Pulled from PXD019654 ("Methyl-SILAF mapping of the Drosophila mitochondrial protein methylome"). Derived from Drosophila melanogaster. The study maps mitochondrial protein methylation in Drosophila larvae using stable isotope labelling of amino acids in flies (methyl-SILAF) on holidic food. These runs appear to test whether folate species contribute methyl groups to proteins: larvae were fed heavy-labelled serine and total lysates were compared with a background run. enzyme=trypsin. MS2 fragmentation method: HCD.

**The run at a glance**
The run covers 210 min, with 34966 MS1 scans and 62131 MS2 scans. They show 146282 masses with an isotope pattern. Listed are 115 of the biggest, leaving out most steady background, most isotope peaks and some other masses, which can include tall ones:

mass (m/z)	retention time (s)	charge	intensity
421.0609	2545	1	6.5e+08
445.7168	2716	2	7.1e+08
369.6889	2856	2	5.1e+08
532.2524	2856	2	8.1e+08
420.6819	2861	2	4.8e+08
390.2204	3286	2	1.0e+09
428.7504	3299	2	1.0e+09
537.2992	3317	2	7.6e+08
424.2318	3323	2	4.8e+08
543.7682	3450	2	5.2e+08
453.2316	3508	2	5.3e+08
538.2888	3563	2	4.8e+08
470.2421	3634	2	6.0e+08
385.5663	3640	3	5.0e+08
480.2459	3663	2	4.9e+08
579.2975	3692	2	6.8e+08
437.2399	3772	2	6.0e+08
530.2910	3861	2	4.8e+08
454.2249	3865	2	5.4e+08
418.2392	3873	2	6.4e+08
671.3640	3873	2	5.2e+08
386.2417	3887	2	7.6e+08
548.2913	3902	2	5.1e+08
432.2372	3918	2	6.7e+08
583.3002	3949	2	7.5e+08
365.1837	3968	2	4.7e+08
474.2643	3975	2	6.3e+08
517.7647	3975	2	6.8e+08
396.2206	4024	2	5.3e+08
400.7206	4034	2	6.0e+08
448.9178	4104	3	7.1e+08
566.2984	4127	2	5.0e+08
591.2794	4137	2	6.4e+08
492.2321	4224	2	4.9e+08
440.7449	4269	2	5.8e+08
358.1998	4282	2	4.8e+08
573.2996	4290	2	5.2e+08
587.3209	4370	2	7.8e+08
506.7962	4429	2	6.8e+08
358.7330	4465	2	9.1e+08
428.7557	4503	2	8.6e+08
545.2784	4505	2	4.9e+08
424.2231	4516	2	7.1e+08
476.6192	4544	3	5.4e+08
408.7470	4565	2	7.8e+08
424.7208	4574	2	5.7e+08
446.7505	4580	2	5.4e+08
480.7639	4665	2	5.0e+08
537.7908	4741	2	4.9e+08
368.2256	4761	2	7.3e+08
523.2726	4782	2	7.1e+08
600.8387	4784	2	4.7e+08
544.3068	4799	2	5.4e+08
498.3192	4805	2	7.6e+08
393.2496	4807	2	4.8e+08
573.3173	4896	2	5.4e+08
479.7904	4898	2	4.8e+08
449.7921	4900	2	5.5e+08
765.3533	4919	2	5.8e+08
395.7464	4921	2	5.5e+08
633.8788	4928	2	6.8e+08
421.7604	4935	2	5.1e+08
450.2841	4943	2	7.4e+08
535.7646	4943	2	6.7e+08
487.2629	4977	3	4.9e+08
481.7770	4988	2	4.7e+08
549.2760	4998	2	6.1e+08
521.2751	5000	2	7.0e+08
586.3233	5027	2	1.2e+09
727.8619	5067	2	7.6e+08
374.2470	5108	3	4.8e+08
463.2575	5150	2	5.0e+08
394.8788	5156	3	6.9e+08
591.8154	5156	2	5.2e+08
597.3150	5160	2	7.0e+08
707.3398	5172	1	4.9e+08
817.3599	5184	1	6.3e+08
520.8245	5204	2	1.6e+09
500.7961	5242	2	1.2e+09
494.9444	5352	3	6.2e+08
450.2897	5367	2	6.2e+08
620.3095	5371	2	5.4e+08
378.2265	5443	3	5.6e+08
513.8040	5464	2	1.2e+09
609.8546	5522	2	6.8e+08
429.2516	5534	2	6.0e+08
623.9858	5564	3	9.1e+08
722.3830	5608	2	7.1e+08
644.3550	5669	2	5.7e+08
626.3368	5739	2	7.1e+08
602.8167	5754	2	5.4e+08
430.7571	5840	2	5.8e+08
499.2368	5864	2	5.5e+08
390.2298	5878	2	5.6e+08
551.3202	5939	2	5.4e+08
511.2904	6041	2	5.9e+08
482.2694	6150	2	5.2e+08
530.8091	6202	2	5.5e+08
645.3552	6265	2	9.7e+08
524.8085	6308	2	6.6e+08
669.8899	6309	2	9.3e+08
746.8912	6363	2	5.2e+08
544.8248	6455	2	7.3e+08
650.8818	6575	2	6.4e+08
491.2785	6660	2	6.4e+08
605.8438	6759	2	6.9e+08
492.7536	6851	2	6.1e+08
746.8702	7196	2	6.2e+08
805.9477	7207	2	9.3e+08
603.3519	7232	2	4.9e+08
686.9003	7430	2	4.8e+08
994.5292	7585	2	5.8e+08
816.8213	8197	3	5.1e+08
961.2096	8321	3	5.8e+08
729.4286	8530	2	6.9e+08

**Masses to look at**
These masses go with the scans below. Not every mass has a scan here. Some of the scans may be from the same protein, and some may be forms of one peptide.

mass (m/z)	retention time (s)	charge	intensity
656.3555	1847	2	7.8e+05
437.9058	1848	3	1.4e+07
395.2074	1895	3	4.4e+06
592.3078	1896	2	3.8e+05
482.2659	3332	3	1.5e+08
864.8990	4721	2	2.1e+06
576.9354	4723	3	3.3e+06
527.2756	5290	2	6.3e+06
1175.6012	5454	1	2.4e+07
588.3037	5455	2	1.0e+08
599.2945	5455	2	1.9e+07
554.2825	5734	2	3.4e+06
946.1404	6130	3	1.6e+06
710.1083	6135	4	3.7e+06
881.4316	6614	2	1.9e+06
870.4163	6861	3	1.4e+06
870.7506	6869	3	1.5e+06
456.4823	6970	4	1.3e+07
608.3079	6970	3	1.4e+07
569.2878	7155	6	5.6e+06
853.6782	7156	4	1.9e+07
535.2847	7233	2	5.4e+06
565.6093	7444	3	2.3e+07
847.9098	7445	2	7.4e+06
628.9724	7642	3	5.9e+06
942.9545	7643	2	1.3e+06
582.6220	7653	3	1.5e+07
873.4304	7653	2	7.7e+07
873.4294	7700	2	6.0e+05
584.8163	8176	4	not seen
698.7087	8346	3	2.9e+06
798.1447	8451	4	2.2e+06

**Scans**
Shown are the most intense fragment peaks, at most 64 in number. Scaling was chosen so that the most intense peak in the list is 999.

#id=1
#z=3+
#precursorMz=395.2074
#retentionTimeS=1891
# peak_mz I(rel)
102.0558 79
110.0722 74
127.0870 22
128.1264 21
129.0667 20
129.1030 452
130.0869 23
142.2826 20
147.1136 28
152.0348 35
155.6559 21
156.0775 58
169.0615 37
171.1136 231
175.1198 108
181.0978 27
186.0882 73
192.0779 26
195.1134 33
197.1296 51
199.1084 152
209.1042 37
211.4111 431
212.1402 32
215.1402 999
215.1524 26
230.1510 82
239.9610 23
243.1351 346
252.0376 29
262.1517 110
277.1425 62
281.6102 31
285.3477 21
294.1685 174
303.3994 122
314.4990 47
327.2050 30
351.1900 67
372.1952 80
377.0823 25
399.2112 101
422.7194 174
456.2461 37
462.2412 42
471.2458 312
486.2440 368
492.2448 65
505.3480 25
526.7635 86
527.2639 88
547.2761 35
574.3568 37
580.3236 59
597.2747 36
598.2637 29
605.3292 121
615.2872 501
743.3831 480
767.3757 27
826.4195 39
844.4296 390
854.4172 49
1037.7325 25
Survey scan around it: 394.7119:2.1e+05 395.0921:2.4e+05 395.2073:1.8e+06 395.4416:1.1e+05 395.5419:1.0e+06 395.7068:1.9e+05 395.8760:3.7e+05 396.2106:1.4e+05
Rank 1: IEPTKESHSR
ID confidence: 99%
Also possible: nothing close
Peak assignments: 102.0558 is immonium E, 110.0722 is immonium H, 171.1136 is int PT-CO, 175.1198 is y1, 181.0978 is int PT-H2O, 199.1084 is int PT, 212.1402 is int TK-H2O, 215.1402 is a2, 230.1510 is int TK, 243.1351 is b2, 262.1517 is y2, 314.4990 is y8+++, 327.2050 is int PTK, 372.1952 is y6++, 399.2112 is y3, 422.7194 is y7++, 456.2461 is int EPTK, 462.2412 is y8-H2O++, 471.2458 is y8++, 486.2440 is y4, 526.7635 is y9-H2O++, 527.2639 is y9-H2O++ M+1, 597.2747 is y5-H2O, 598.2637 is y5-NH3, 615.2872 is y5, 743.3831 is y6, 826.4195 is y7-H2O, 844.4296 is y7

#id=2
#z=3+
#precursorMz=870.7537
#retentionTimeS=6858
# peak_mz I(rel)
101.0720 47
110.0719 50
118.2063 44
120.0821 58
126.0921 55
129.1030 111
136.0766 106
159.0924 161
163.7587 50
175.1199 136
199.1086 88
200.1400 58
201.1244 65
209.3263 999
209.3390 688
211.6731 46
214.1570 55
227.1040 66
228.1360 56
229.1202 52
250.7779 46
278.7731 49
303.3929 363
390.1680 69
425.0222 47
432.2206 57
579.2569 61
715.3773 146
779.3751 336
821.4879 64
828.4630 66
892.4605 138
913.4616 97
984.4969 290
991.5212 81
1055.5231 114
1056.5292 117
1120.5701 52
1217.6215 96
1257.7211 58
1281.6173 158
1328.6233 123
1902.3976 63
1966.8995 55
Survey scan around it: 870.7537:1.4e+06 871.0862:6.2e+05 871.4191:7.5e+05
Rank 1: IDQAKEDLWNDPEYLSLM[+15.9949]QER via the M+1 peak
ID confidence: 90%
Also possible: nothing close
Peak assignments: 101.0720 is immonium Q, 136.0766 is immonium Y, 159.0924 is immonium W, 175.1199 is y1, 201.1244 is a2, 229.1202 is b2, 390.1680 is int PEY, 432.2206 is y3, 579.2569 is y4, 715.3773 is y6-CH4SO, 779.3751 is y6, 828.4630 is y7-CH4SO, 892.4605 is y7, 913.4616 is b8, 991.5212 is y8-CH4SO, 1055.5231 is y8, 1056.5292 is y8 M+1, 1120.5701 is y9-CH4SO, 1217.6215 is y10-CH4SO, 1281.6173 is y10, 1328.6233 is b11

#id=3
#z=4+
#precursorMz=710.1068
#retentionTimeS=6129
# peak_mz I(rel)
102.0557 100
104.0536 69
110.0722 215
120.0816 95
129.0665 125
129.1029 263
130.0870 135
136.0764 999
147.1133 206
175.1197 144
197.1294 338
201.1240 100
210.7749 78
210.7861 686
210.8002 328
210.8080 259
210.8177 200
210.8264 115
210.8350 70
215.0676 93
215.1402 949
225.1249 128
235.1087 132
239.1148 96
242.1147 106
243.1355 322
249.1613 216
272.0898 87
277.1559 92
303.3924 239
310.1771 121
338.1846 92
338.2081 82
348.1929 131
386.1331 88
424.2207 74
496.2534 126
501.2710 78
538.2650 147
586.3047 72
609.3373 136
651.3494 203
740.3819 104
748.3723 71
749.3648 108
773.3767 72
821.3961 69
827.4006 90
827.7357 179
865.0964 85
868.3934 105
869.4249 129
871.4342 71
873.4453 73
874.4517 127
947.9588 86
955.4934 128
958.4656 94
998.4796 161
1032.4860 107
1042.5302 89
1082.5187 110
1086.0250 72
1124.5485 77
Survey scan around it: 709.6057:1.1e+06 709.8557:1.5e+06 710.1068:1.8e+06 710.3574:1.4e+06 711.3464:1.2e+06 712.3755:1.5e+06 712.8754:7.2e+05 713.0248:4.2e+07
Rank 1: EIIYALHTHNVRPDSMGSYLNNYK via the M+2 peak
ID confidence: 90%
Also possible: nothing close
Peak assignments: 102.0557 is a1, 104.0536 is immonium M, 110.0722 is immonium H, 129.1029 is y1-H2O, 130.0870 is y1-NH3, 136.0764 is immonium Y, 147.1133 is y1, 215.1402 is a2, 225.1249 is b2-H2O, 235.1087 is int YA, 239.1148 is int HT, 243.1355 is b2, 249.1613 is int IY-CO, 277.1559 is int IY, 310.1771 is y2, 338.2081 is b3-H2O, 348.1929 is int IYA, 424.2207 is y3, 501.2710 is b4-H2O, 538.2650 is y4, 651.3494 is y5, 749.3648 is y19+++, 827.4006 is y21+++, 827.7357 is y21+++ M+1, 865.0964 is y22+++, 947.9588 is y16++, 958.4656 is y8, 998.4796 is y17++

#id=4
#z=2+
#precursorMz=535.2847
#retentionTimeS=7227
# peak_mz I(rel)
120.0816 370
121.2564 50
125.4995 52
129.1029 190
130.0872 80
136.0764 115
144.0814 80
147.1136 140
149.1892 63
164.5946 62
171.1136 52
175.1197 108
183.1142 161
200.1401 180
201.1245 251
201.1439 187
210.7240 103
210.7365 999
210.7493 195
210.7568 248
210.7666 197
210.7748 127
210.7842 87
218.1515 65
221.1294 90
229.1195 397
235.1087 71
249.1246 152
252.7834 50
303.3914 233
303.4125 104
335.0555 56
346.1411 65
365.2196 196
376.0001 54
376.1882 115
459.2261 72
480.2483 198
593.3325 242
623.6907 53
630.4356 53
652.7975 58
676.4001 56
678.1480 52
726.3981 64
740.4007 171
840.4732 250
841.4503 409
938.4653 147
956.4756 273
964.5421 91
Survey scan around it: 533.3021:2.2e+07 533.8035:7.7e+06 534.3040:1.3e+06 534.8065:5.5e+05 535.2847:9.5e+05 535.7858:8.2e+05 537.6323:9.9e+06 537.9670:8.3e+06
Rank 1: IDTFLDFAK
ID confidence: 99%
Also possible: nothing close
Peak assignments: 120.0816 is immonium F, 129.1029 is y1-H2O, 130.0872 is y1-NH3, 147.1136 is y1, 200.1401 is y2-H2O, 201.1245 is a2, 218.1515 is y2, 229.1195 is b2, 365.2196 is y3, 376.1882 is int FLD, 459.2261 is b4-H2O, 480.2483 is y4, 593.3325 is y5, 740.4007 is y6, 841.4503 is y7, 938.4653 is y8-H2O, 956.4756 is y8

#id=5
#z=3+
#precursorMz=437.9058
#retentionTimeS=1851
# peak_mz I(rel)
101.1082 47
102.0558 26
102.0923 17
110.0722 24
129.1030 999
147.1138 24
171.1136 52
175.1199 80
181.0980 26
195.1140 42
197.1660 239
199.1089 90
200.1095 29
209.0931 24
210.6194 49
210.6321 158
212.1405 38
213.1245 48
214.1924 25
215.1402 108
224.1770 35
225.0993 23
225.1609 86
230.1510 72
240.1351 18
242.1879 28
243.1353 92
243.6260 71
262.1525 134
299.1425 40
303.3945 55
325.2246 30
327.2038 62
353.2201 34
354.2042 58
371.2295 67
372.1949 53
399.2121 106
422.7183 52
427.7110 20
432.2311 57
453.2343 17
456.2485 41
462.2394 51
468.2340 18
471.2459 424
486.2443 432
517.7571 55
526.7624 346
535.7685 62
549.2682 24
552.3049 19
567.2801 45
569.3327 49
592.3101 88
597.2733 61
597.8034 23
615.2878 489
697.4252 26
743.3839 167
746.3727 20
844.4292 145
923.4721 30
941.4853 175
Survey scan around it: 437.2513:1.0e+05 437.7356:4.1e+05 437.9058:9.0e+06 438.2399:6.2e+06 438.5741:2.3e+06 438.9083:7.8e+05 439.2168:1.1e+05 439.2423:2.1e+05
Compared with scan 1, this peptide measures about 128.10 Da heavier. Shared peaks include that scan's y3, y4, y5, y6, y6++, y7, y7++ and y8++. Shifted by that mass: that scan's b2 to 371.2295 (b3 here).
Rank 1: KIEPTKESHSR
ID confidence: 99%
Also possible: nothing close
Peak assignments: 101.1082 is a1, 102.0558 is immonium E, 110.0722 is immonium H, 171.1136 is int PT-CO, 175.1199 is y1, 181.0980 is int PT-H2O, 199.1089 is int PT, 200.1095 is y3++, 212.1405 is int TK-H2O, 214.1924 is a2, 215.1402 is int IE-CO, 224.1770 is b2-H2O, 225.0993 is int SH, 225.1609 is b2-NH3, 230.1510 is int TK, 242.1879 is b2, 243.1353 is int IE, 243.6260 is y4++, 262.1525 is y2, 299.1425 is y5-H2O++, 327.2038 is int PTK, 353.2201 is b3-H2O, 354.2042 is b3-NH3, 371.2295 is b3, 372.1949 is y6++, 399.2121 is y3, 422.7183 is y7++, 432.2311 is precursor-NH3+++, 456.2485 is int EPTK, 462.2394 is y8-H2O++, 468.2340 is y4-H2O, 471.2459 is y8++, 486.2443 is y4, 526.7624 is y9-H2O++, 535.7685 is y9++, 552.3049 is b5-NH3, 569.3327 is b5, 592.3101 is y10++, 597.2733 is y5-H2O, 615.2878 is y5, 697.4252 is b6, 743.3839 is y6, 844.4292 is y7, 923.4721 is y8-H2O, 941.4853 is y8

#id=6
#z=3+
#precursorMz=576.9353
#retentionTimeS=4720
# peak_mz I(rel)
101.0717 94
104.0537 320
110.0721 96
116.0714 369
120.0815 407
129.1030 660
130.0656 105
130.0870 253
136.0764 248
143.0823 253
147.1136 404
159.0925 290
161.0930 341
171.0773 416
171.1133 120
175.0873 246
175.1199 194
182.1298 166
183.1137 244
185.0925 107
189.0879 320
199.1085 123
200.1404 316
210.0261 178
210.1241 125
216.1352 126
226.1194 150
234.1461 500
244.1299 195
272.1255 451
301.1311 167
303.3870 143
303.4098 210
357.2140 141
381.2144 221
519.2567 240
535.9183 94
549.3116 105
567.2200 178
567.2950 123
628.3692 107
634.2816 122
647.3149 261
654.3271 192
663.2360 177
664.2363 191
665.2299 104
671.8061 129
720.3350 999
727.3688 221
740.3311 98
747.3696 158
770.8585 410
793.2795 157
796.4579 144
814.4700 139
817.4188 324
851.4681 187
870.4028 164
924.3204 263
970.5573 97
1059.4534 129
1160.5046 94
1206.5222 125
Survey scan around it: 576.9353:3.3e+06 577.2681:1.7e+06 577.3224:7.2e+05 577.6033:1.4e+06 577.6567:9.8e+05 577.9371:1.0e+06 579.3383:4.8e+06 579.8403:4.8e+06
Rank 1: STTPSRNDSESWFSK
ID confidence: 99%
Also possible: nothing close
Peak assignments: 120.0815 is immonium F, 129.1030 is y1-H2O, 130.0870 is y1-NH3, 147.1136 is y1, 159.0925 is immonium W, 161.0930 is a2, 171.0773 is b2-H2O, 189.0879 is b2, 216.1352 is y2-H2O, 234.1461 is y2, 272.1255 is b3-H2O, 381.2144 is y3, 567.2950 is y4, 654.3271 is y5, 671.8061 is y11++, 720.3350 is y12++, 770.8585 is y13++, 870.4028 is y7

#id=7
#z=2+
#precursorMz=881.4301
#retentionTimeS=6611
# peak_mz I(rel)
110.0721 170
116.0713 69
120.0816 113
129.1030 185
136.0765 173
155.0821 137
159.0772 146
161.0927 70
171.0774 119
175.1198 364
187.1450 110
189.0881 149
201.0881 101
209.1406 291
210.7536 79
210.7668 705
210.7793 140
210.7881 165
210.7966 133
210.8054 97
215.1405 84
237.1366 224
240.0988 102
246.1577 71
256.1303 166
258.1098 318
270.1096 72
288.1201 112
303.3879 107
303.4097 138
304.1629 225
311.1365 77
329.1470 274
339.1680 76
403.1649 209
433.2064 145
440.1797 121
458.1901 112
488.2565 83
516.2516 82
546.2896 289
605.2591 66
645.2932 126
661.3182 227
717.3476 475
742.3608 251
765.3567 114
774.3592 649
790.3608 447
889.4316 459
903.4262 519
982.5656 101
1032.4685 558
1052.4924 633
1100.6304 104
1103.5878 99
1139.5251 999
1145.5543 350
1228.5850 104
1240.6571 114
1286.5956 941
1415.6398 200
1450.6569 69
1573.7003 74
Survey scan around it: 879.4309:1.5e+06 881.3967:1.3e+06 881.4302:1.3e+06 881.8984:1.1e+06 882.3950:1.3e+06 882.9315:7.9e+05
Rank 1: LTPGTM[+15.9949]IEWGNNWAR
ID confidence: 99%
Also possible: nothing close
Peak assignments: 175.1198 is y1, 187.1450 is a2, 215.1405 is b2, 246.1577 is y2, 256.1303 is int TPG, 403.1649 is int PGTM[+15.9949], 516.2516 is int PGTM[+15.9949]I, 645.2932 is int PGTM[+15.9949]IE, 717.3476 is y6, 742.3608 is y13-CH4SO++, 765.3567 is y13-H2O++, 774.3592 is y13++, 903.4262 is y7, 1032.4685 is y8, 1145.5543 is y9, 1228.5850 is y10-CH4SO, 1450.6569 is y12
Probable co-eluting peptide: STSAEFSYVEDIEER (2+, m/z 881.40): 189.0881 is b2, 304.1629 is y2, 433.2064 is y3, 546.2896 is y4, 661.3182 is y5, 790.3608 is y6, 889.4316 is y7, 1052.4924 is y8, 1139.5251 is y9, 1286.5956 is y10, 1415.6398 is y11, 1573.7003 is y13

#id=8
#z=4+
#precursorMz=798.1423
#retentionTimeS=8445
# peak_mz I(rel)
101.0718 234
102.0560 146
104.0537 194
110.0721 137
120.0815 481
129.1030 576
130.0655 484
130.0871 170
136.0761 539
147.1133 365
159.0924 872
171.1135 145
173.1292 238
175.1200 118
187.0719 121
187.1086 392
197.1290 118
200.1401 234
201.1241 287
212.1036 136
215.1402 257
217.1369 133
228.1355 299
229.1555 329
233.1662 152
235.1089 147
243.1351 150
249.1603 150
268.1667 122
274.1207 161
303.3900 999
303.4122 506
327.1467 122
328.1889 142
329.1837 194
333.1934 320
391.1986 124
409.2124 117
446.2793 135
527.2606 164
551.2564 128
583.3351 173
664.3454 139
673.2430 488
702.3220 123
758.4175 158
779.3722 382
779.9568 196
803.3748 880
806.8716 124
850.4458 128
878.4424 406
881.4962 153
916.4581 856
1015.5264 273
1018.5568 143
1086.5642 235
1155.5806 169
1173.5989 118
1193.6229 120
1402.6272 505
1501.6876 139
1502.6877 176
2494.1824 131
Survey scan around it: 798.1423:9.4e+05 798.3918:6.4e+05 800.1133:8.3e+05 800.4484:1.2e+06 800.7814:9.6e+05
Rank 1: KANLSC[+57.0215]ELVASWTVQVGDMDQC[+57.0215]LHLWK via the M+1 peak
ID confidence: 85%
Also possible: none of these [15%]
Peak assignments: 101.0718 is immonium Q, 102.0560 is immonium E, 104.0537 is immonium M, 110.0721 is immonium H, 129.1030 is y1-H2O, 130.0871 is y1-NH3, 147.1133 is y1, 159.0924 is immonium W, 200.1401 is b2, 329.1837 is int TVQ, 333.1934 is y2, 446.2793 is y3, 583.3351 is y4, 803.3748 is b7, 806.8716 is y13-NH3++, 916.4581 is b8, 1015.5264 is b9, 1086.5642 is b10, 1155.5806 is b11-H2O, 1173.5989 is b11, 1402.6272 is y11, 1501.6876 is y12, 1502.6877 is y12 M+1

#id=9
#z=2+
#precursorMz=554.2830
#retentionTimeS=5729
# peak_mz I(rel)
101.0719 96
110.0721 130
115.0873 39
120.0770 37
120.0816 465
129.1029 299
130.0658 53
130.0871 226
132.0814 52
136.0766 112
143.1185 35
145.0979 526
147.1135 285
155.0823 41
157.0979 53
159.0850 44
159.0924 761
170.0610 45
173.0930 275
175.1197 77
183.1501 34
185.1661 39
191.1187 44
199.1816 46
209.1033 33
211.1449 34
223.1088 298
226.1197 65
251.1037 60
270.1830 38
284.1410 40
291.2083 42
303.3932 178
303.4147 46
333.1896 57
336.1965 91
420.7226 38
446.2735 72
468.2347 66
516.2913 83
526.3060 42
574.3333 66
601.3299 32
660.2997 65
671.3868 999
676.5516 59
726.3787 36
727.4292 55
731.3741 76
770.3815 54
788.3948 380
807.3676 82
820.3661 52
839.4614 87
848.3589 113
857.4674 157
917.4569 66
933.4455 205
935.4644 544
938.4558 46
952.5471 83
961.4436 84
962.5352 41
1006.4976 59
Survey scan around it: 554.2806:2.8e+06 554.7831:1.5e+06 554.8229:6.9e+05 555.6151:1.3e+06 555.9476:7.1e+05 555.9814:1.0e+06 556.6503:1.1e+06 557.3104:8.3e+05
Rank 1: SYWPQIASR
ID confidence: 99%
Also possible: nothing close
Peak assignments: 101.0719 is immonium Q, 136.0766 is immonium Y, 159.0924 is immonium W, 175.1197 is y1, 223.1088 is a2, 251.1037 is b2, 333.1896 is y3, 336.1965 is y6++, 420.7226 is y7-NH3++, 446.2735 is y4, 574.3333 is y5, 671.3868 is y6, 839.4614 is y7-H2O, 857.4674 is y7, 933.4455 is b8

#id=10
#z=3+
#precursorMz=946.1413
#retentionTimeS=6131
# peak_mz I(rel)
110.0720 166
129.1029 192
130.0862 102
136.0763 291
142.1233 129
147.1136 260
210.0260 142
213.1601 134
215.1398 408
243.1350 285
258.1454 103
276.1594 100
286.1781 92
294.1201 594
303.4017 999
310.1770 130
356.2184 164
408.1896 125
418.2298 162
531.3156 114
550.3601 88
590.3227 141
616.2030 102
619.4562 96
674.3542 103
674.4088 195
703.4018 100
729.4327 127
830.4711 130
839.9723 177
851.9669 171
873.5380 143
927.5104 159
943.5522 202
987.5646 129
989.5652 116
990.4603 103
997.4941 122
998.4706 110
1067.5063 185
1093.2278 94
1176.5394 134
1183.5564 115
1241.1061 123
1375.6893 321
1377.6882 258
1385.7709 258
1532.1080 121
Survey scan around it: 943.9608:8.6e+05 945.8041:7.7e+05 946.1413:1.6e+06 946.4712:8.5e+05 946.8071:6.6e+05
Rank 1: EIIYALHTHNVRPDSMGSYLNNYK via the M+1 peak
ID confidence: 85%
Also possible: none of these [15%]
Peak assignments: 110.0720 is immonium H, 129.1029 is y1-H2O, 130.0862 is y1-NH3, 136.0763 is immonium Y, 147.1136 is y1, 215.1398 is a2, 243.1350 is b2, 310.1770 is y2, 356.2184 is b3, 590.3227 is b5, 703.4018 is b6, 998.4706 is y17++, 1176.5394 is y10

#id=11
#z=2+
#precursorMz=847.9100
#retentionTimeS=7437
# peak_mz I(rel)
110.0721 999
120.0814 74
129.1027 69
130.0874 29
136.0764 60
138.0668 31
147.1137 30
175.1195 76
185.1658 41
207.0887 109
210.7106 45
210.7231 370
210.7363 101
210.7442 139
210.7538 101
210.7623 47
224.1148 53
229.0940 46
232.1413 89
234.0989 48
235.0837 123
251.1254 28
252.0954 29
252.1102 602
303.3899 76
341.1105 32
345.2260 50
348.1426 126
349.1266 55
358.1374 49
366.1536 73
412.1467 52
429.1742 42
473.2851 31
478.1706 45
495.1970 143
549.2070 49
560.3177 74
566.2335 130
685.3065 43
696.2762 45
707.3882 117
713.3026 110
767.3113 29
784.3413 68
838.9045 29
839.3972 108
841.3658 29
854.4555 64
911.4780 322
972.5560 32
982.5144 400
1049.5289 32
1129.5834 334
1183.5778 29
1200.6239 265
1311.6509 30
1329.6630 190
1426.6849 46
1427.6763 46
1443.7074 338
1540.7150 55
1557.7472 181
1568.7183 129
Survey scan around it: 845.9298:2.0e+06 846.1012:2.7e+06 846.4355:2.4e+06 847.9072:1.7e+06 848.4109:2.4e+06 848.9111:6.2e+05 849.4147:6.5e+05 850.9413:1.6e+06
Rank 1: HNNEAFAGFFSQIGR
ID confidence: 99%
Also possible: nothing close
Peak assignments: 110.0721 is immonium H, 120.0814 is immonium F, 175.1195 is y1, 224.1148 is a2, 229.0940 is int NN, 232.1413 is y2, 234.0989 is b2-H2O, 235.0837 is b2-NH3, 252.1102 is b2, 345.2260 is y3, 348.1426 is b3-H2O, 349.1266 is b3-NH3, 358.1374 is int NNE, 366.1536 is b3, 429.1742 is int NNEA, 473.2851 is y4, 478.1706 is b4-NH3, 495.1970 is b4, 549.2070 is b5-NH3, 560.3177 is y5, 566.2335 is b5, 685.3065 is a6, 696.2762 is b6-NH3, 707.3882 is y6, 713.3026 is b6, 767.3113 is b7-NH3, 784.3413 is b7, 838.9045 is precursor-H2O++, 839.3972 is precursor-NH3++, 841.3658 is b8, 854.4555 is y7, 911.4780 is y8, 982.5144 is y9, 1129.5834 is y10, 1200.6239 is y11, 1311.6509 is y12-H2O, 1329.6630 is y12, 1426.6849 is y13-NH3, 1427.6763 is y13-NH3 M+1, 1443.7074 is y13, 1540.7150 is y14-NH3, 1557.7472 is y14

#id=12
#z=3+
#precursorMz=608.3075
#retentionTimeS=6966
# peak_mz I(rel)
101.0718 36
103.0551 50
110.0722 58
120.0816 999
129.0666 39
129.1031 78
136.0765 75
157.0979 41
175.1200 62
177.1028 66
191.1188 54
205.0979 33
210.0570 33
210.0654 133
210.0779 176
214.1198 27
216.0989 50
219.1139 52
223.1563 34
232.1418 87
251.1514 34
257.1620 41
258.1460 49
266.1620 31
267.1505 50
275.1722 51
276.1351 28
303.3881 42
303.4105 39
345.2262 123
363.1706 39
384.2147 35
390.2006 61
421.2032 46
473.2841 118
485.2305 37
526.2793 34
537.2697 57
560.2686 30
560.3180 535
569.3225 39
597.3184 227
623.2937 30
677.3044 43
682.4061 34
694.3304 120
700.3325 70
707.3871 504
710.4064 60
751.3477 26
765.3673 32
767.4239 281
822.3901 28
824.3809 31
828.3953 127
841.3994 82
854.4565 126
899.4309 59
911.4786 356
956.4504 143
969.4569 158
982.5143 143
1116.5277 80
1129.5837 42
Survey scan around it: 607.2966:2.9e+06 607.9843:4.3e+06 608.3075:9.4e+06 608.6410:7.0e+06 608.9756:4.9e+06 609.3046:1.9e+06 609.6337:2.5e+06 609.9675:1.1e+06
Against scan 11, the neutral mass is about 128.10 Da heavier. Shared peaks include that scan's y3, y4, y5, y6, y7, y8, y9 and y10. Moved by the same mass: scan 11's b4 to 623.2937 (b5 here), b5 to 694.3304 (b6 here), b6 to 841.3994 (b7 here), b8 to 969.4569 (b9 here).
Rank 1: KHNNEAFAGFFSQIGR
ID confidence: 99%
Also possible: nothing close
Peak assignments: 101.0718 is immonium Q, 110.0722 is immonium H, 120.0816 is immonium F, 129.0666 is int AG, 175.1200 is y1, 177.1028 is int GF-CO, 191.1188 is int AF-CO, 205.0979 is int GF, 216.0989 is int SQ, 219.1139 is int AF, 232.1418 is y2, 266.1620 is b2, 276.1351 is int FAG, 345.2262 is y3, 363.1706 is int FSQ, 421.2032 is b7++, 473.2841 is y4, 485.2305 is b9++, 560.3180 is y5, 623.2937 is b5, 677.3044 is b6-NH3, 694.3304 is b6, 707.3871 is y6, 841.3994 is b7, 854.4565 is y7, 911.4786 is y8, 969.4569 is b9, 982.5143 is y9, 1116.5277 is b10, 1129.5837 is y10

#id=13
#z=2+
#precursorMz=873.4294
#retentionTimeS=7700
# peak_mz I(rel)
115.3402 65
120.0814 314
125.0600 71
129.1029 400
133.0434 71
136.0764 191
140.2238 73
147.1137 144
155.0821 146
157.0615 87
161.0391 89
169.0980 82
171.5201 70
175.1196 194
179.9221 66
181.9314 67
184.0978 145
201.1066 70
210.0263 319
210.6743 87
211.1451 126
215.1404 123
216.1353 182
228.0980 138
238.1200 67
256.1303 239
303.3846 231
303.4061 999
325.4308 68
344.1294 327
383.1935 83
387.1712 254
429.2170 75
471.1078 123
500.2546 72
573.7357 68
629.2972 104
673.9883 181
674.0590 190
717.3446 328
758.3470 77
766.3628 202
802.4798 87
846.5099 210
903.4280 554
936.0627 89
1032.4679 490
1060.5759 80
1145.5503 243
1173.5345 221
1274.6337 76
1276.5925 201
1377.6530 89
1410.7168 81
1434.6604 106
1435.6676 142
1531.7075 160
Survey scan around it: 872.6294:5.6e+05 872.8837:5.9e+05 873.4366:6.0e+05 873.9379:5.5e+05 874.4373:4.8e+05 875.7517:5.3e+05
Against scan 7, the neutral mass is about 16.00 Da lighter. Shared peaks include that scan's b2, y1, y6, y7, y8 and y9. Shifted by that mass, divided by the ion's charge: that scan's y12 to 1434.6604, y13++ to 766.3628.
Rank 1: LTPGTMIEWGNNWAR
ID confidence: 99%
Also possible: nothing close
Peak assignments: 175.1196 is y1, 215.1404 is b2, 238.1200 is int TPG-H2O, 256.1303 is int TPG, 387.1712 is int PGTM, 429.2170 is int IEW, 500.2546 is int PGTMI, 629.2972 is int PGTMIE, 717.3446 is y6, 766.3628 is y13++, 903.4280 is y7, 1032.4679 is y8, 1145.5503 is y9, 1276.5925 is y10, 1377.6530 is y11, 1434.6604 is y12, 1435.6676 is y12 M+1, 1531.7075 is y13

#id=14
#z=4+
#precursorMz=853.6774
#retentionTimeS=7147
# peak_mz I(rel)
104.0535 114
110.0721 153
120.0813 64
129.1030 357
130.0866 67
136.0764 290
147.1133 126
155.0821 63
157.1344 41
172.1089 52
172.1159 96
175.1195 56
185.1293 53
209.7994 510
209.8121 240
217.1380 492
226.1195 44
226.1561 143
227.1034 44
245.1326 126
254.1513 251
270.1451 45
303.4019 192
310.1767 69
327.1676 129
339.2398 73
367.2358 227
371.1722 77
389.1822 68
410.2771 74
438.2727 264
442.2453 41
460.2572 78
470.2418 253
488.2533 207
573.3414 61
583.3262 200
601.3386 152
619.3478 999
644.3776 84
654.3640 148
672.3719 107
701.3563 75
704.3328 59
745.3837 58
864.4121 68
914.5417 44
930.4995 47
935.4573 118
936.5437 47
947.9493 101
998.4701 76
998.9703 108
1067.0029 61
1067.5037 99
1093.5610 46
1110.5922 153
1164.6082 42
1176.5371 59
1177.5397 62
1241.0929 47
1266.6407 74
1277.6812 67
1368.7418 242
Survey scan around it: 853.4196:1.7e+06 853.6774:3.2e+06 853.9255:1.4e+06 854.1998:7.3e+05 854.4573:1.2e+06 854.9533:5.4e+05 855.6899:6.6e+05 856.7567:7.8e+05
Rank 1: MLSDKEIIYALHTHNVRPDSMGSYLNNYK via the M+2 peak
ID confidence: 85%
Also possible: none of these [15%]
Peak assignments: 104.0535 is immonium M, 110.0721 is immonium H, 129.1030 is y1-H2O, 130.0866 is y1-NH3, 136.0764 is immonium Y, 147.1133 is y1, 217.1380 is a2, 245.1326 is b2, 310.1767 is y2, 704.3328 is b6, 745.3837 is b19+++, 930.4995 is b8, 947.9493 is y16++, 998.4701 is y17++, 998.9703 is y17++ M+1, 1067.0029 is y18++, 1067.5037 is y18++ M+1, 1093.5610 is b9, 1164.6082 is b10, 1176.5371 is y10, 1177.5397 is y10 M+1, 1277.6812 is b11

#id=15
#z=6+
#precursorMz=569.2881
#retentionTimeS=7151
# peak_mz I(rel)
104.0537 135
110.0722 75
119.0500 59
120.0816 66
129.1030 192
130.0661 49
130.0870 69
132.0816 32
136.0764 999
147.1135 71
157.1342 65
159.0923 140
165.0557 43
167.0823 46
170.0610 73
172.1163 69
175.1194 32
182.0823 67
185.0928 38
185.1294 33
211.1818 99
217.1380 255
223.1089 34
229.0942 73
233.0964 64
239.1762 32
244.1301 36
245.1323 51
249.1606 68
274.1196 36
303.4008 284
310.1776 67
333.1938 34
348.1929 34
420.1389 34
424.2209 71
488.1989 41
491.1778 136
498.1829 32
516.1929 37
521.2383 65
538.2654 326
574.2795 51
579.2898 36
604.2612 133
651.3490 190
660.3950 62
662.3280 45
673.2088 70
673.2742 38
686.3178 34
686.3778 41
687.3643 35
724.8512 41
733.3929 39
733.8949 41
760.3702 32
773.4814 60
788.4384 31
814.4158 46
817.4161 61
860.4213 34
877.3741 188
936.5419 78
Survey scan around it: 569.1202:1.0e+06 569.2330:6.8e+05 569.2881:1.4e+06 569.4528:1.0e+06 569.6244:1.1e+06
Rank 1: MLSDKEIIYALHTHNVRPDSMGSYLNNYK via the M+1 peak
ID confidence: 85%
Also possible: none of these [15%]
Peak assignments: 104.0537 is immonium M, 110.0722 is immonium H, 129.1030 is y1-H2O, 130.0870 is y1-NH3, 136.0764 is immonium Y, 147.1135 is y1, 157.1342 is int AL-CO, 185.1294 is int AL, 217.1380 is a2, 229.0942 is int NN, 244.1301 is int DK, 245.1323 is b2, 310.1776 is y2, 348.1929 is int IYA, 424.2209 is y3, 521.2383 is y4-NH3, 538.2654 is y4, 651.3490 is y5, 686.3178 is b6-H2O, 814.4158 is y6, 817.4161 is b7

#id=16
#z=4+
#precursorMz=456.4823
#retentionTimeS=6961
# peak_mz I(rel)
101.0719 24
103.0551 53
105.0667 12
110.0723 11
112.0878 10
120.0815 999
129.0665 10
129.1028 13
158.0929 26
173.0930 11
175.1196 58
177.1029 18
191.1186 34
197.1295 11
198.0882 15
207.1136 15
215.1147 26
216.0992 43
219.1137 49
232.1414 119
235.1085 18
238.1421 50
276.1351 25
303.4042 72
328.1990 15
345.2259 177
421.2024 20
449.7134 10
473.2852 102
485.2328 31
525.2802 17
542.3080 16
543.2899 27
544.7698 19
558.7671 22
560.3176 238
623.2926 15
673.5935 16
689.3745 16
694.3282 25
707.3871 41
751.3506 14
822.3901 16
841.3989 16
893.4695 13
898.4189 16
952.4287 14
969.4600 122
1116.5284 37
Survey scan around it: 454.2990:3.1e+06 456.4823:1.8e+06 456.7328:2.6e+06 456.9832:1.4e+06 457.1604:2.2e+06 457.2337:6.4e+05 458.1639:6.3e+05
Same neutral mass as scan 12, at another charge and at about the same time. Shared peaks include scan 12's b9++, b10, y1, y2, y3, y4, y5 and y6.
Rank 1: KHNNEAFAGFFSQIGR
ID confidence: 98%
Also possible: nothing close
Peak assignments: 101.0719 is immonium Q, 110.0723 is immonium H, 112.0878 is immonium R-NH3, 120.0815 is immonium F, 129.0665 is int AG, 158.0929 is y1-NH3, 175.1196 is y1, 191.1186 is int AF-CO, 198.0882 is int SQ-H2O, 207.1136 is int FS-CO, 215.1147 is y2-NH3, 216.0992 is int SQ, 219.1137 is int AF, 232.1414 is y2, 235.1085 is int FS, 276.1351 is int FAG, 328.1990 is y3-NH3, 345.2259 is y3, 421.2024 is b7++, 473.2852 is y4, 485.2328 is b9++, 542.3080 is y5-H2O, 543.2899 is y5-NH3, 558.7671 is b10++, 560.3176 is y5, 623.2926 is b5, 689.3745 is y6-H2O, 694.3282 is b6, 707.3871 is y6, 841.3989 is b7, 893.4695 is y8-H2O, 952.4287 is b9-NH3, 969.4600 is b9, 1116.5284 is b10

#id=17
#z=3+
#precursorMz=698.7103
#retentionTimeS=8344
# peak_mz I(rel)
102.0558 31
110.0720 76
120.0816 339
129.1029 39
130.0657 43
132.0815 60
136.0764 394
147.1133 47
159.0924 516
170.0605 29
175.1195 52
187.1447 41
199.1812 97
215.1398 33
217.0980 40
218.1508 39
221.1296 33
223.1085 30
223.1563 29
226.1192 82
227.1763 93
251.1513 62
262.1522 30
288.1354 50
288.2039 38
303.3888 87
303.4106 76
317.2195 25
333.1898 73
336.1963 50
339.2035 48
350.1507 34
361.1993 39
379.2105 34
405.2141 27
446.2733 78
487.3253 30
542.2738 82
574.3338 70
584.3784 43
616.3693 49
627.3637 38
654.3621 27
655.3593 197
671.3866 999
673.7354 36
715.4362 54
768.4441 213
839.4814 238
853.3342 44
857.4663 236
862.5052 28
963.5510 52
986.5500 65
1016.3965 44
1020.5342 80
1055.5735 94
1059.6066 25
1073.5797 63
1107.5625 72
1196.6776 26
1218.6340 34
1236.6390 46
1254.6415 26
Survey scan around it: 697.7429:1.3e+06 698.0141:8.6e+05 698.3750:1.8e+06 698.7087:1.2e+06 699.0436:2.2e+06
Rank 1: HLQYLLAFSYWPQIASR via the M+1 peak
ID confidence: 99%
Also possible: nothing close
Peak assignments: 110.0720 is immonium H, 120.0816 is immonium F, 136.0764 is immonium Y, 159.0924 is immonium W, 175.1195 is y1, 199.1812 is int LL-CO, 223.1563 is a2, 226.1192 is int PQ, 227.1763 is int LL, 251.1513 is b2, 262.1522 is y2, 333.1898 is y3, 336.1963 is y6++, 339.2035 is int PQI, 350.1507 is int YW, 361.1993 is b3-H2O, 379.2105 is b3, 405.2141 is int LQY, 446.2733 is y4, 542.2738 is b4, 574.3338 is y5, 627.3637 is a5, 654.3621 is y6-NH3, 655.3593 is b5, 671.3866 is y6, 768.4441 is b6, 839.4814 is b7, 857.4663 is y7, 986.5500 is b8, 1020.5342 is y8, 1055.5735 is b9-H2O, 1073.5797 is b9, 1107.5625 is y9, 1218.6340 is b10-H2O, 1236.6390 is b10, 1254.6415 is y10

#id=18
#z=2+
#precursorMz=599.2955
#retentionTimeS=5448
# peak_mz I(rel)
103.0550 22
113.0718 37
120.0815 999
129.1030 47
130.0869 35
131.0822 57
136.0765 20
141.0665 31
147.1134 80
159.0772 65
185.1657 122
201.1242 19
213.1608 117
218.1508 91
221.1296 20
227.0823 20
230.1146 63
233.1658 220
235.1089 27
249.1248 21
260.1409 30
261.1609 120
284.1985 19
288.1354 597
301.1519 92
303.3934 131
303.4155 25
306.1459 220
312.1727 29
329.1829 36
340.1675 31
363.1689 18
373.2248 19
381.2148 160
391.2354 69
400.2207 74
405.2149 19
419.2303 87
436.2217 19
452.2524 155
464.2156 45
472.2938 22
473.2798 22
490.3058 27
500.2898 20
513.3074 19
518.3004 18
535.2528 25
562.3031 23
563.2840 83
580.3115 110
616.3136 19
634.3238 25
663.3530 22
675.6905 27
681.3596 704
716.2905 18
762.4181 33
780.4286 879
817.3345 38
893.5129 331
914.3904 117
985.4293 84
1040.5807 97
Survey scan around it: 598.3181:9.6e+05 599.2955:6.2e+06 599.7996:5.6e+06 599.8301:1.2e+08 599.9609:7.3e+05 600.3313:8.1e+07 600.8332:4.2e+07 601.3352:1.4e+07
Rank 1: VLAPTEFSPSQ plus a sodium ion in place of a proton (+21.982 Da), site not determined
ID confidence: 25%
Also possible: none of these [75%]
Peak assignments: 120.0815 is immonium F, 185.1657 is a2, 213.1608 is b2, 284.1985 is b3, 716.2905 is y6, 817.3345 is y7, 914.3904 is y8, 985.4293 is y9

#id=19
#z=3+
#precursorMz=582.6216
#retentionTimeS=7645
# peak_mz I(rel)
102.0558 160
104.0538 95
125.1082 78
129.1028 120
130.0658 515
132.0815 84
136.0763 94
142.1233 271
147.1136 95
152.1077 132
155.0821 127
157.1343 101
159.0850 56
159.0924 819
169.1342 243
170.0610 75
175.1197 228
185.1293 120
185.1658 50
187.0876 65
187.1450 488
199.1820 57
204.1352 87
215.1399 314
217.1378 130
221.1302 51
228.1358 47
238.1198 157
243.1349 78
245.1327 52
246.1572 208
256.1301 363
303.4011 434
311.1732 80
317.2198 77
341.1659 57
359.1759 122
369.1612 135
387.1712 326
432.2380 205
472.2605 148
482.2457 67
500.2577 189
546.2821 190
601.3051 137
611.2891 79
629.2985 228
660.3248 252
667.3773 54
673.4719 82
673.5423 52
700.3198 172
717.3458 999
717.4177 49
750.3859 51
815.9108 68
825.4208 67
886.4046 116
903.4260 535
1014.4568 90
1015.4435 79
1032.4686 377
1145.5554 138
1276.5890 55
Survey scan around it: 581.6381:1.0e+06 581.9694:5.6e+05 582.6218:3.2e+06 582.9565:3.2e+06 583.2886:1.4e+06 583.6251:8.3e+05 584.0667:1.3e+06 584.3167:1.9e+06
Same neutral mass as scan 13, in a different charge state. The peaks in common include that scan's b2, y1, y6, y7, y8, y9 and y10.
Rank 1: LTPGTMIEWGNNWAR
ID confidence: 99%
Also possible: nothing close
Peak assignments: 102.0558 is immonium E, 104.0538 is immonium M, 155.0821 is int PG, 159.0924 is immonium W, 175.1197 is y1, 187.1450 is a2, 215.1399 is b2, 217.1378 is int MI-CO, 238.1198 is int TPG-H2O, 243.1349 is int IE, 245.1327 is int MI, 246.1572 is y2, 256.1301 is int TPG, 359.1759 is y6++, 387.1712 is int PGTM, 432.2380 is y3, 500.2577 is int PGTMI, 546.2821 is y4, 601.3051 is b6, 629.2985 is int PGTMIE, 660.3248 is y5, 700.3198 is y6-NH3, 717.3458 is y6, 825.4208 is b8-H2O, 886.4046 is y7-NH3, 903.4260 is y7, 1014.4568 is y8-H2O, 1015.4435 is y8-NH3, 1032.4686 is y8, 1145.5554 is y9, 1276.5890 is y10

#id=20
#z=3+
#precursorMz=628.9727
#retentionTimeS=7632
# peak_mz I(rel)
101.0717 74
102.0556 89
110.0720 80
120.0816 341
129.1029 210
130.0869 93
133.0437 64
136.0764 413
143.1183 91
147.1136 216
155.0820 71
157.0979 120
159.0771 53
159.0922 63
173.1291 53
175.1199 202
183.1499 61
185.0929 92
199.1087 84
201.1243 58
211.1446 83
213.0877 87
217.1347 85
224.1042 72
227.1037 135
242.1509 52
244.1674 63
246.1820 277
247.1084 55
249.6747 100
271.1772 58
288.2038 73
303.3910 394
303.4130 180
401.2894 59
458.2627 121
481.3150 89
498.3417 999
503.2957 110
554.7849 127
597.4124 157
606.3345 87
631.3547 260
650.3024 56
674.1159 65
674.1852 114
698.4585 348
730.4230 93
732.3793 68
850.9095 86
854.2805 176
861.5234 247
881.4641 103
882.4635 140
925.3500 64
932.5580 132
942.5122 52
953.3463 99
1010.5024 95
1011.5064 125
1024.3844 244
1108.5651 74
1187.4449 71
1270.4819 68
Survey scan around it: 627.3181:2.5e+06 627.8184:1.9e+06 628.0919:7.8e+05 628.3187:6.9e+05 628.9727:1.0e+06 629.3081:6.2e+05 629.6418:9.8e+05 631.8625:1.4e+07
Rank 1: SPGWDEC[+57.0215]VAYTVPLIR plus a sodium ion in place of a proton (+21.982 Da), site not determined
ID confidence: 90%
Also possible: nothing close
Peak assignments: 102.0556 is immonium E, 133.0437 is immonium C(cam), 136.0764 is immonium Y, 155.0820 is int PG, 157.0979 is a2, 159.0922 is immonium W, 173.1291 is int TV-CO, 175.1199 is y1, 183.1499 is int PL-CO, 185.0929 is b2, 201.1243 is int TV, 211.1446 is int PL, 224.1042 is b3-H2O, 249.6747 is y4++, 271.1772 is y2-NH3, 288.2038 is y2, 401.2894 is y3, 481.3150 is y4-NH3, 498.3417 is y4, 597.4124 is y5, 698.4585 is y6, 850.9095 is y14++, 854.2805 is b7, 861.5234 is y7, 925.3500 is a8, 932.5580 is y8, 953.3463 is b8, 1024.3844 is b9, 1187.4449 is b10, 1270.4819 is b11-H2O

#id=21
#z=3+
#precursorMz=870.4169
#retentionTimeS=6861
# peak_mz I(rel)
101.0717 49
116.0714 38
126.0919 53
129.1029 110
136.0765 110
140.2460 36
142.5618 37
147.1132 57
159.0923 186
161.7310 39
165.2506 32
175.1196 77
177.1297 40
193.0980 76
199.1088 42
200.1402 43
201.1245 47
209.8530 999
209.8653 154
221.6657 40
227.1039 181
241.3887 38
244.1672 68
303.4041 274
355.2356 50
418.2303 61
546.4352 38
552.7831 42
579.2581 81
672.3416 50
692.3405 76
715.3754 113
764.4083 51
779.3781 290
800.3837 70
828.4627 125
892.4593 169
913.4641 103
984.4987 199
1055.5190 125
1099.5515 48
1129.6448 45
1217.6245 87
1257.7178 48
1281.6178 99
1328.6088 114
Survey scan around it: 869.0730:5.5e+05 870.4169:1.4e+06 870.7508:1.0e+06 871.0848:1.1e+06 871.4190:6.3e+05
Rank 1: IDQAKEDLWNDPEYLSLM[+15.9949]QER
ID confidence: 99%
Also possible: nothing close
Peak assignments: 101.0717 is immonium Q, 136.0765 is immonium Y, 159.0923 is immonium W, 175.1196 is y1, 201.1245 is a2, 579.2581 is y4, 692.3405 is y5, 715.3754 is y6-CH4SO, 779.3781 is y6, 800.3837 is b7, 828.4627 is y7-CH4SO, 892.4593 is y7, 913.4641 is b8, 1055.5190 is y8, 1099.5515 is b9, 1217.6245 is y10-CH4SO, 1281.6178 is y10, 1328.6088 is b11

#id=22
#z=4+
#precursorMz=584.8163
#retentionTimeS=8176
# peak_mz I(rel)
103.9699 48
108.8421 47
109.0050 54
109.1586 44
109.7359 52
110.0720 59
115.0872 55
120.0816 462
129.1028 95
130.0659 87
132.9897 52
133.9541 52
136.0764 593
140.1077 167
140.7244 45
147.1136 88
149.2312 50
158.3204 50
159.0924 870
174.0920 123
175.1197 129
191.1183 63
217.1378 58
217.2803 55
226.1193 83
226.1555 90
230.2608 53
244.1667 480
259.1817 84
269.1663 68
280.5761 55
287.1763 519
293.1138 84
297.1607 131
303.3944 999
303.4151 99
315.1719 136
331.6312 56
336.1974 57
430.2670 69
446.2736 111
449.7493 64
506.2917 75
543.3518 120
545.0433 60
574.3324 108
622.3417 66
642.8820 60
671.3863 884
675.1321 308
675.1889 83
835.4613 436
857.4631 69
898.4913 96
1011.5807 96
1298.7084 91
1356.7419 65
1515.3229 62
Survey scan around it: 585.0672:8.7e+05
Compared with scan 9, the neutral mass is about 1228.68 Da heavier. Recurring here: scan 9's y1, y4, y5, y6, y6++ and y7.
Rank 1: SRHLQYLLAFSYWPQIASR
ID confidence: 90%
Also possible: nothing close
Peak assignments: 110.0720 is immonium H, 120.0816 is immonium F, 136.0764 is immonium Y, 159.0924 is immonium W, 175.1197 is y1, 226.1193 is int PQ, 336.1974 is y6++, 446.2736 is y4, 449.7493 is b7++, 506.2917 is b8++, 574.3324 is y5, 622.3417 is b5, 671.3863 is y6, 857.4631 is y7, 898.4913 is b7, 1011.5807 is b8, 1298.7084 is b11-H2O

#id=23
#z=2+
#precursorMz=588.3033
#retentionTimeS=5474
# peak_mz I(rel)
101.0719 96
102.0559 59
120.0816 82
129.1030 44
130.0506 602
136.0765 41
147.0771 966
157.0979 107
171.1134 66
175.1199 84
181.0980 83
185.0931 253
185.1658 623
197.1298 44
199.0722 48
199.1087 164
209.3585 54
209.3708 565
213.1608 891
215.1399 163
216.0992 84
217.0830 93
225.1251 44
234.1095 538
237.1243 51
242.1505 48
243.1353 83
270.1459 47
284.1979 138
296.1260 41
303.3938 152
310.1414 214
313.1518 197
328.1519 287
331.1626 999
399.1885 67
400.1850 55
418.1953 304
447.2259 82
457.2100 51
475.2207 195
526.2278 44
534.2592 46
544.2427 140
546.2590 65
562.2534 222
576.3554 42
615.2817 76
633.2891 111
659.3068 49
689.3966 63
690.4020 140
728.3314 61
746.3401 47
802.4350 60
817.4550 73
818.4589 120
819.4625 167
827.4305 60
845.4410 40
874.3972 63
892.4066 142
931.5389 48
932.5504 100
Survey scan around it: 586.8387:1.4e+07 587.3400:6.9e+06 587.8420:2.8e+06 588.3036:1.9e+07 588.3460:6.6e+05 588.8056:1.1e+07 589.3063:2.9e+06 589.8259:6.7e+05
Rank 1: VLAPTEFSPSQ
ID confidence: 99%
Also possible: nothing close
Peak assignments: 101.0719 is immonium Q, 102.0559 is immonium E, 120.0816 is immonium F, 130.0506 is y1-NH3, 147.0771 is y1, 157.0979 is int SP-CO, 171.1134 is int PT-CO, 181.0980 is int PT-H2O, 185.0931 is int SP, 185.1658 is a2, 199.1087 is int PT, 213.1608 is b2, 216.0992 is y2-H2O, 217.0830 is y2-NH3, 234.1095 is y2, 270.1459 is int APT, 284.1979 is b3, 310.1414 is int PTE-H2O, 313.1518 is y3-H2O, 328.1519 is int PTE, 331.1626 is y3, 399.1885 is int APTE, 400.1850 is y4-H2O, 418.1953 is y4, 475.2207 is int PTEF, 562.2534 is int PTEFS, 659.3068 is int PTEFSP, 827.4305 is b8-H2O, 845.4410 is b8, 874.3972 is y8-H2O, 892.4066 is y8

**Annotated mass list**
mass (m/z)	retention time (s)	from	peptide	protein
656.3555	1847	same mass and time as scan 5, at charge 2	KIEPTKESHSR	Nipsnap
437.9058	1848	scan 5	KIEPTKESHSR	Nipsnap
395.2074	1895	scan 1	IEPTKESHSR	Nipsnap
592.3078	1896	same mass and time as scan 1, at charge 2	IEPTKESHSR	Nipsnap
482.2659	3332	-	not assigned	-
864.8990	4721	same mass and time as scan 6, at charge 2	STTPSRNDSESWFSK	Nipsnap
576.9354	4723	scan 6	STTPSRNDSESWFSK	Nipsnap
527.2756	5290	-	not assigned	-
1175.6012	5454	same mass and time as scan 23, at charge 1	VLAPTEFSPSQ	Nipsnap
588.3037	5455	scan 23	VLAPTEFSPSQ	Nipsnap
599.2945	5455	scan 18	VLAPTEFSPSQ plus a sodium ion in place of a proton (+21.982 Da), site not determined (only a guess)	Nipsnap, if the peptide is right
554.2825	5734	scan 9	SYWPQIASR	Nipsnap
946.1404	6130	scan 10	EIIYALHTHNVRPDSMGSYLNNYK via the M+1 peak	Nipsnap
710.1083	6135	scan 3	EIIYALHTHNVRPDSMGSYLNNYK via the M+2 peak	Nipsnap
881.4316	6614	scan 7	LTPGTM[+15.9949]IEWGNNWAR	Nipsnap
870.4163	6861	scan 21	IDQAKEDLWNDPEYLSLM[+15.9949]QER	Nipsnap
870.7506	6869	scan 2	IDQAKEDLWNDPEYLSLM[+15.9949]QER via the M+1 peak	Nipsnap
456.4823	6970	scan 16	KHNNEAFAGFFSQIGR	Nipsnap
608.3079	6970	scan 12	KHNNEAFAGFFSQIGR	Nipsnap
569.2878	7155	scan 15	MLSDKEIIYALHTHNVRPDSMGSYLNNYK via the M+1 peak	Nipsnap
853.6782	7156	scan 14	MLSDKEIIYALHTHNVRPDSMGSYLNNYK via the M+2 peak	Nipsnap
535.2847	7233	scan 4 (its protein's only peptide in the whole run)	IDTFLDFAK	LManII (rests on one peptide)
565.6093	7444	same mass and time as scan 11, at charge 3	HNNEAFAGFFSQIGR	Nipsnap
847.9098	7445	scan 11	HNNEAFAGFFSQIGR	Nipsnap
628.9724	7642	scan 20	SPGWDEC[+57.0215]VAYTVPLIR plus a sodium ion in place of a proton (+21.982 Da), site not determined	Nipsnap
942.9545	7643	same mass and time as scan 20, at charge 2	SPGWDEC[+57.0215]VAYTVPLIR with a sodium ion in place of a proton (+21.982 Da) (unlocalised)	Nipsnap
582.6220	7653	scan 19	LTPGTMIEWGNNWAR	Nipsnap
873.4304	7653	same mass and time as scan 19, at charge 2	LTPGTMIEWGNNWAR	Nipsnap
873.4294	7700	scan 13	LTPGTMIEWGNNWAR	Nipsnap
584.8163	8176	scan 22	SRHLQYLLAFSYWPQIASR	Nipsnap
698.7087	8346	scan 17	HLQYLLAFSYWPQIASR via the M+1 peak	Nipsnap
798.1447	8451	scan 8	KANLSC[+57.0215]ELVASWTVQVGDMDQC[+57.0215]LHLWK via the M+1 peak	Nipsnap

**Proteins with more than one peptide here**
- Scans 1, 2, 3, 5, 6, 7, 8, 9, 10, 11, 12, 13, 14, 15, 16, 17, 19, 20, 21, 22 and 23: 15 peptides of Protein NipSnap (Nipsnap, Q9VXK0). These scans cover residues 22-36, 41-80, 90-116, 124-144, 150-168, 181-195, 201-216, 242-257 and 263-273 of its 273 residues. Scan 18 may belong here too.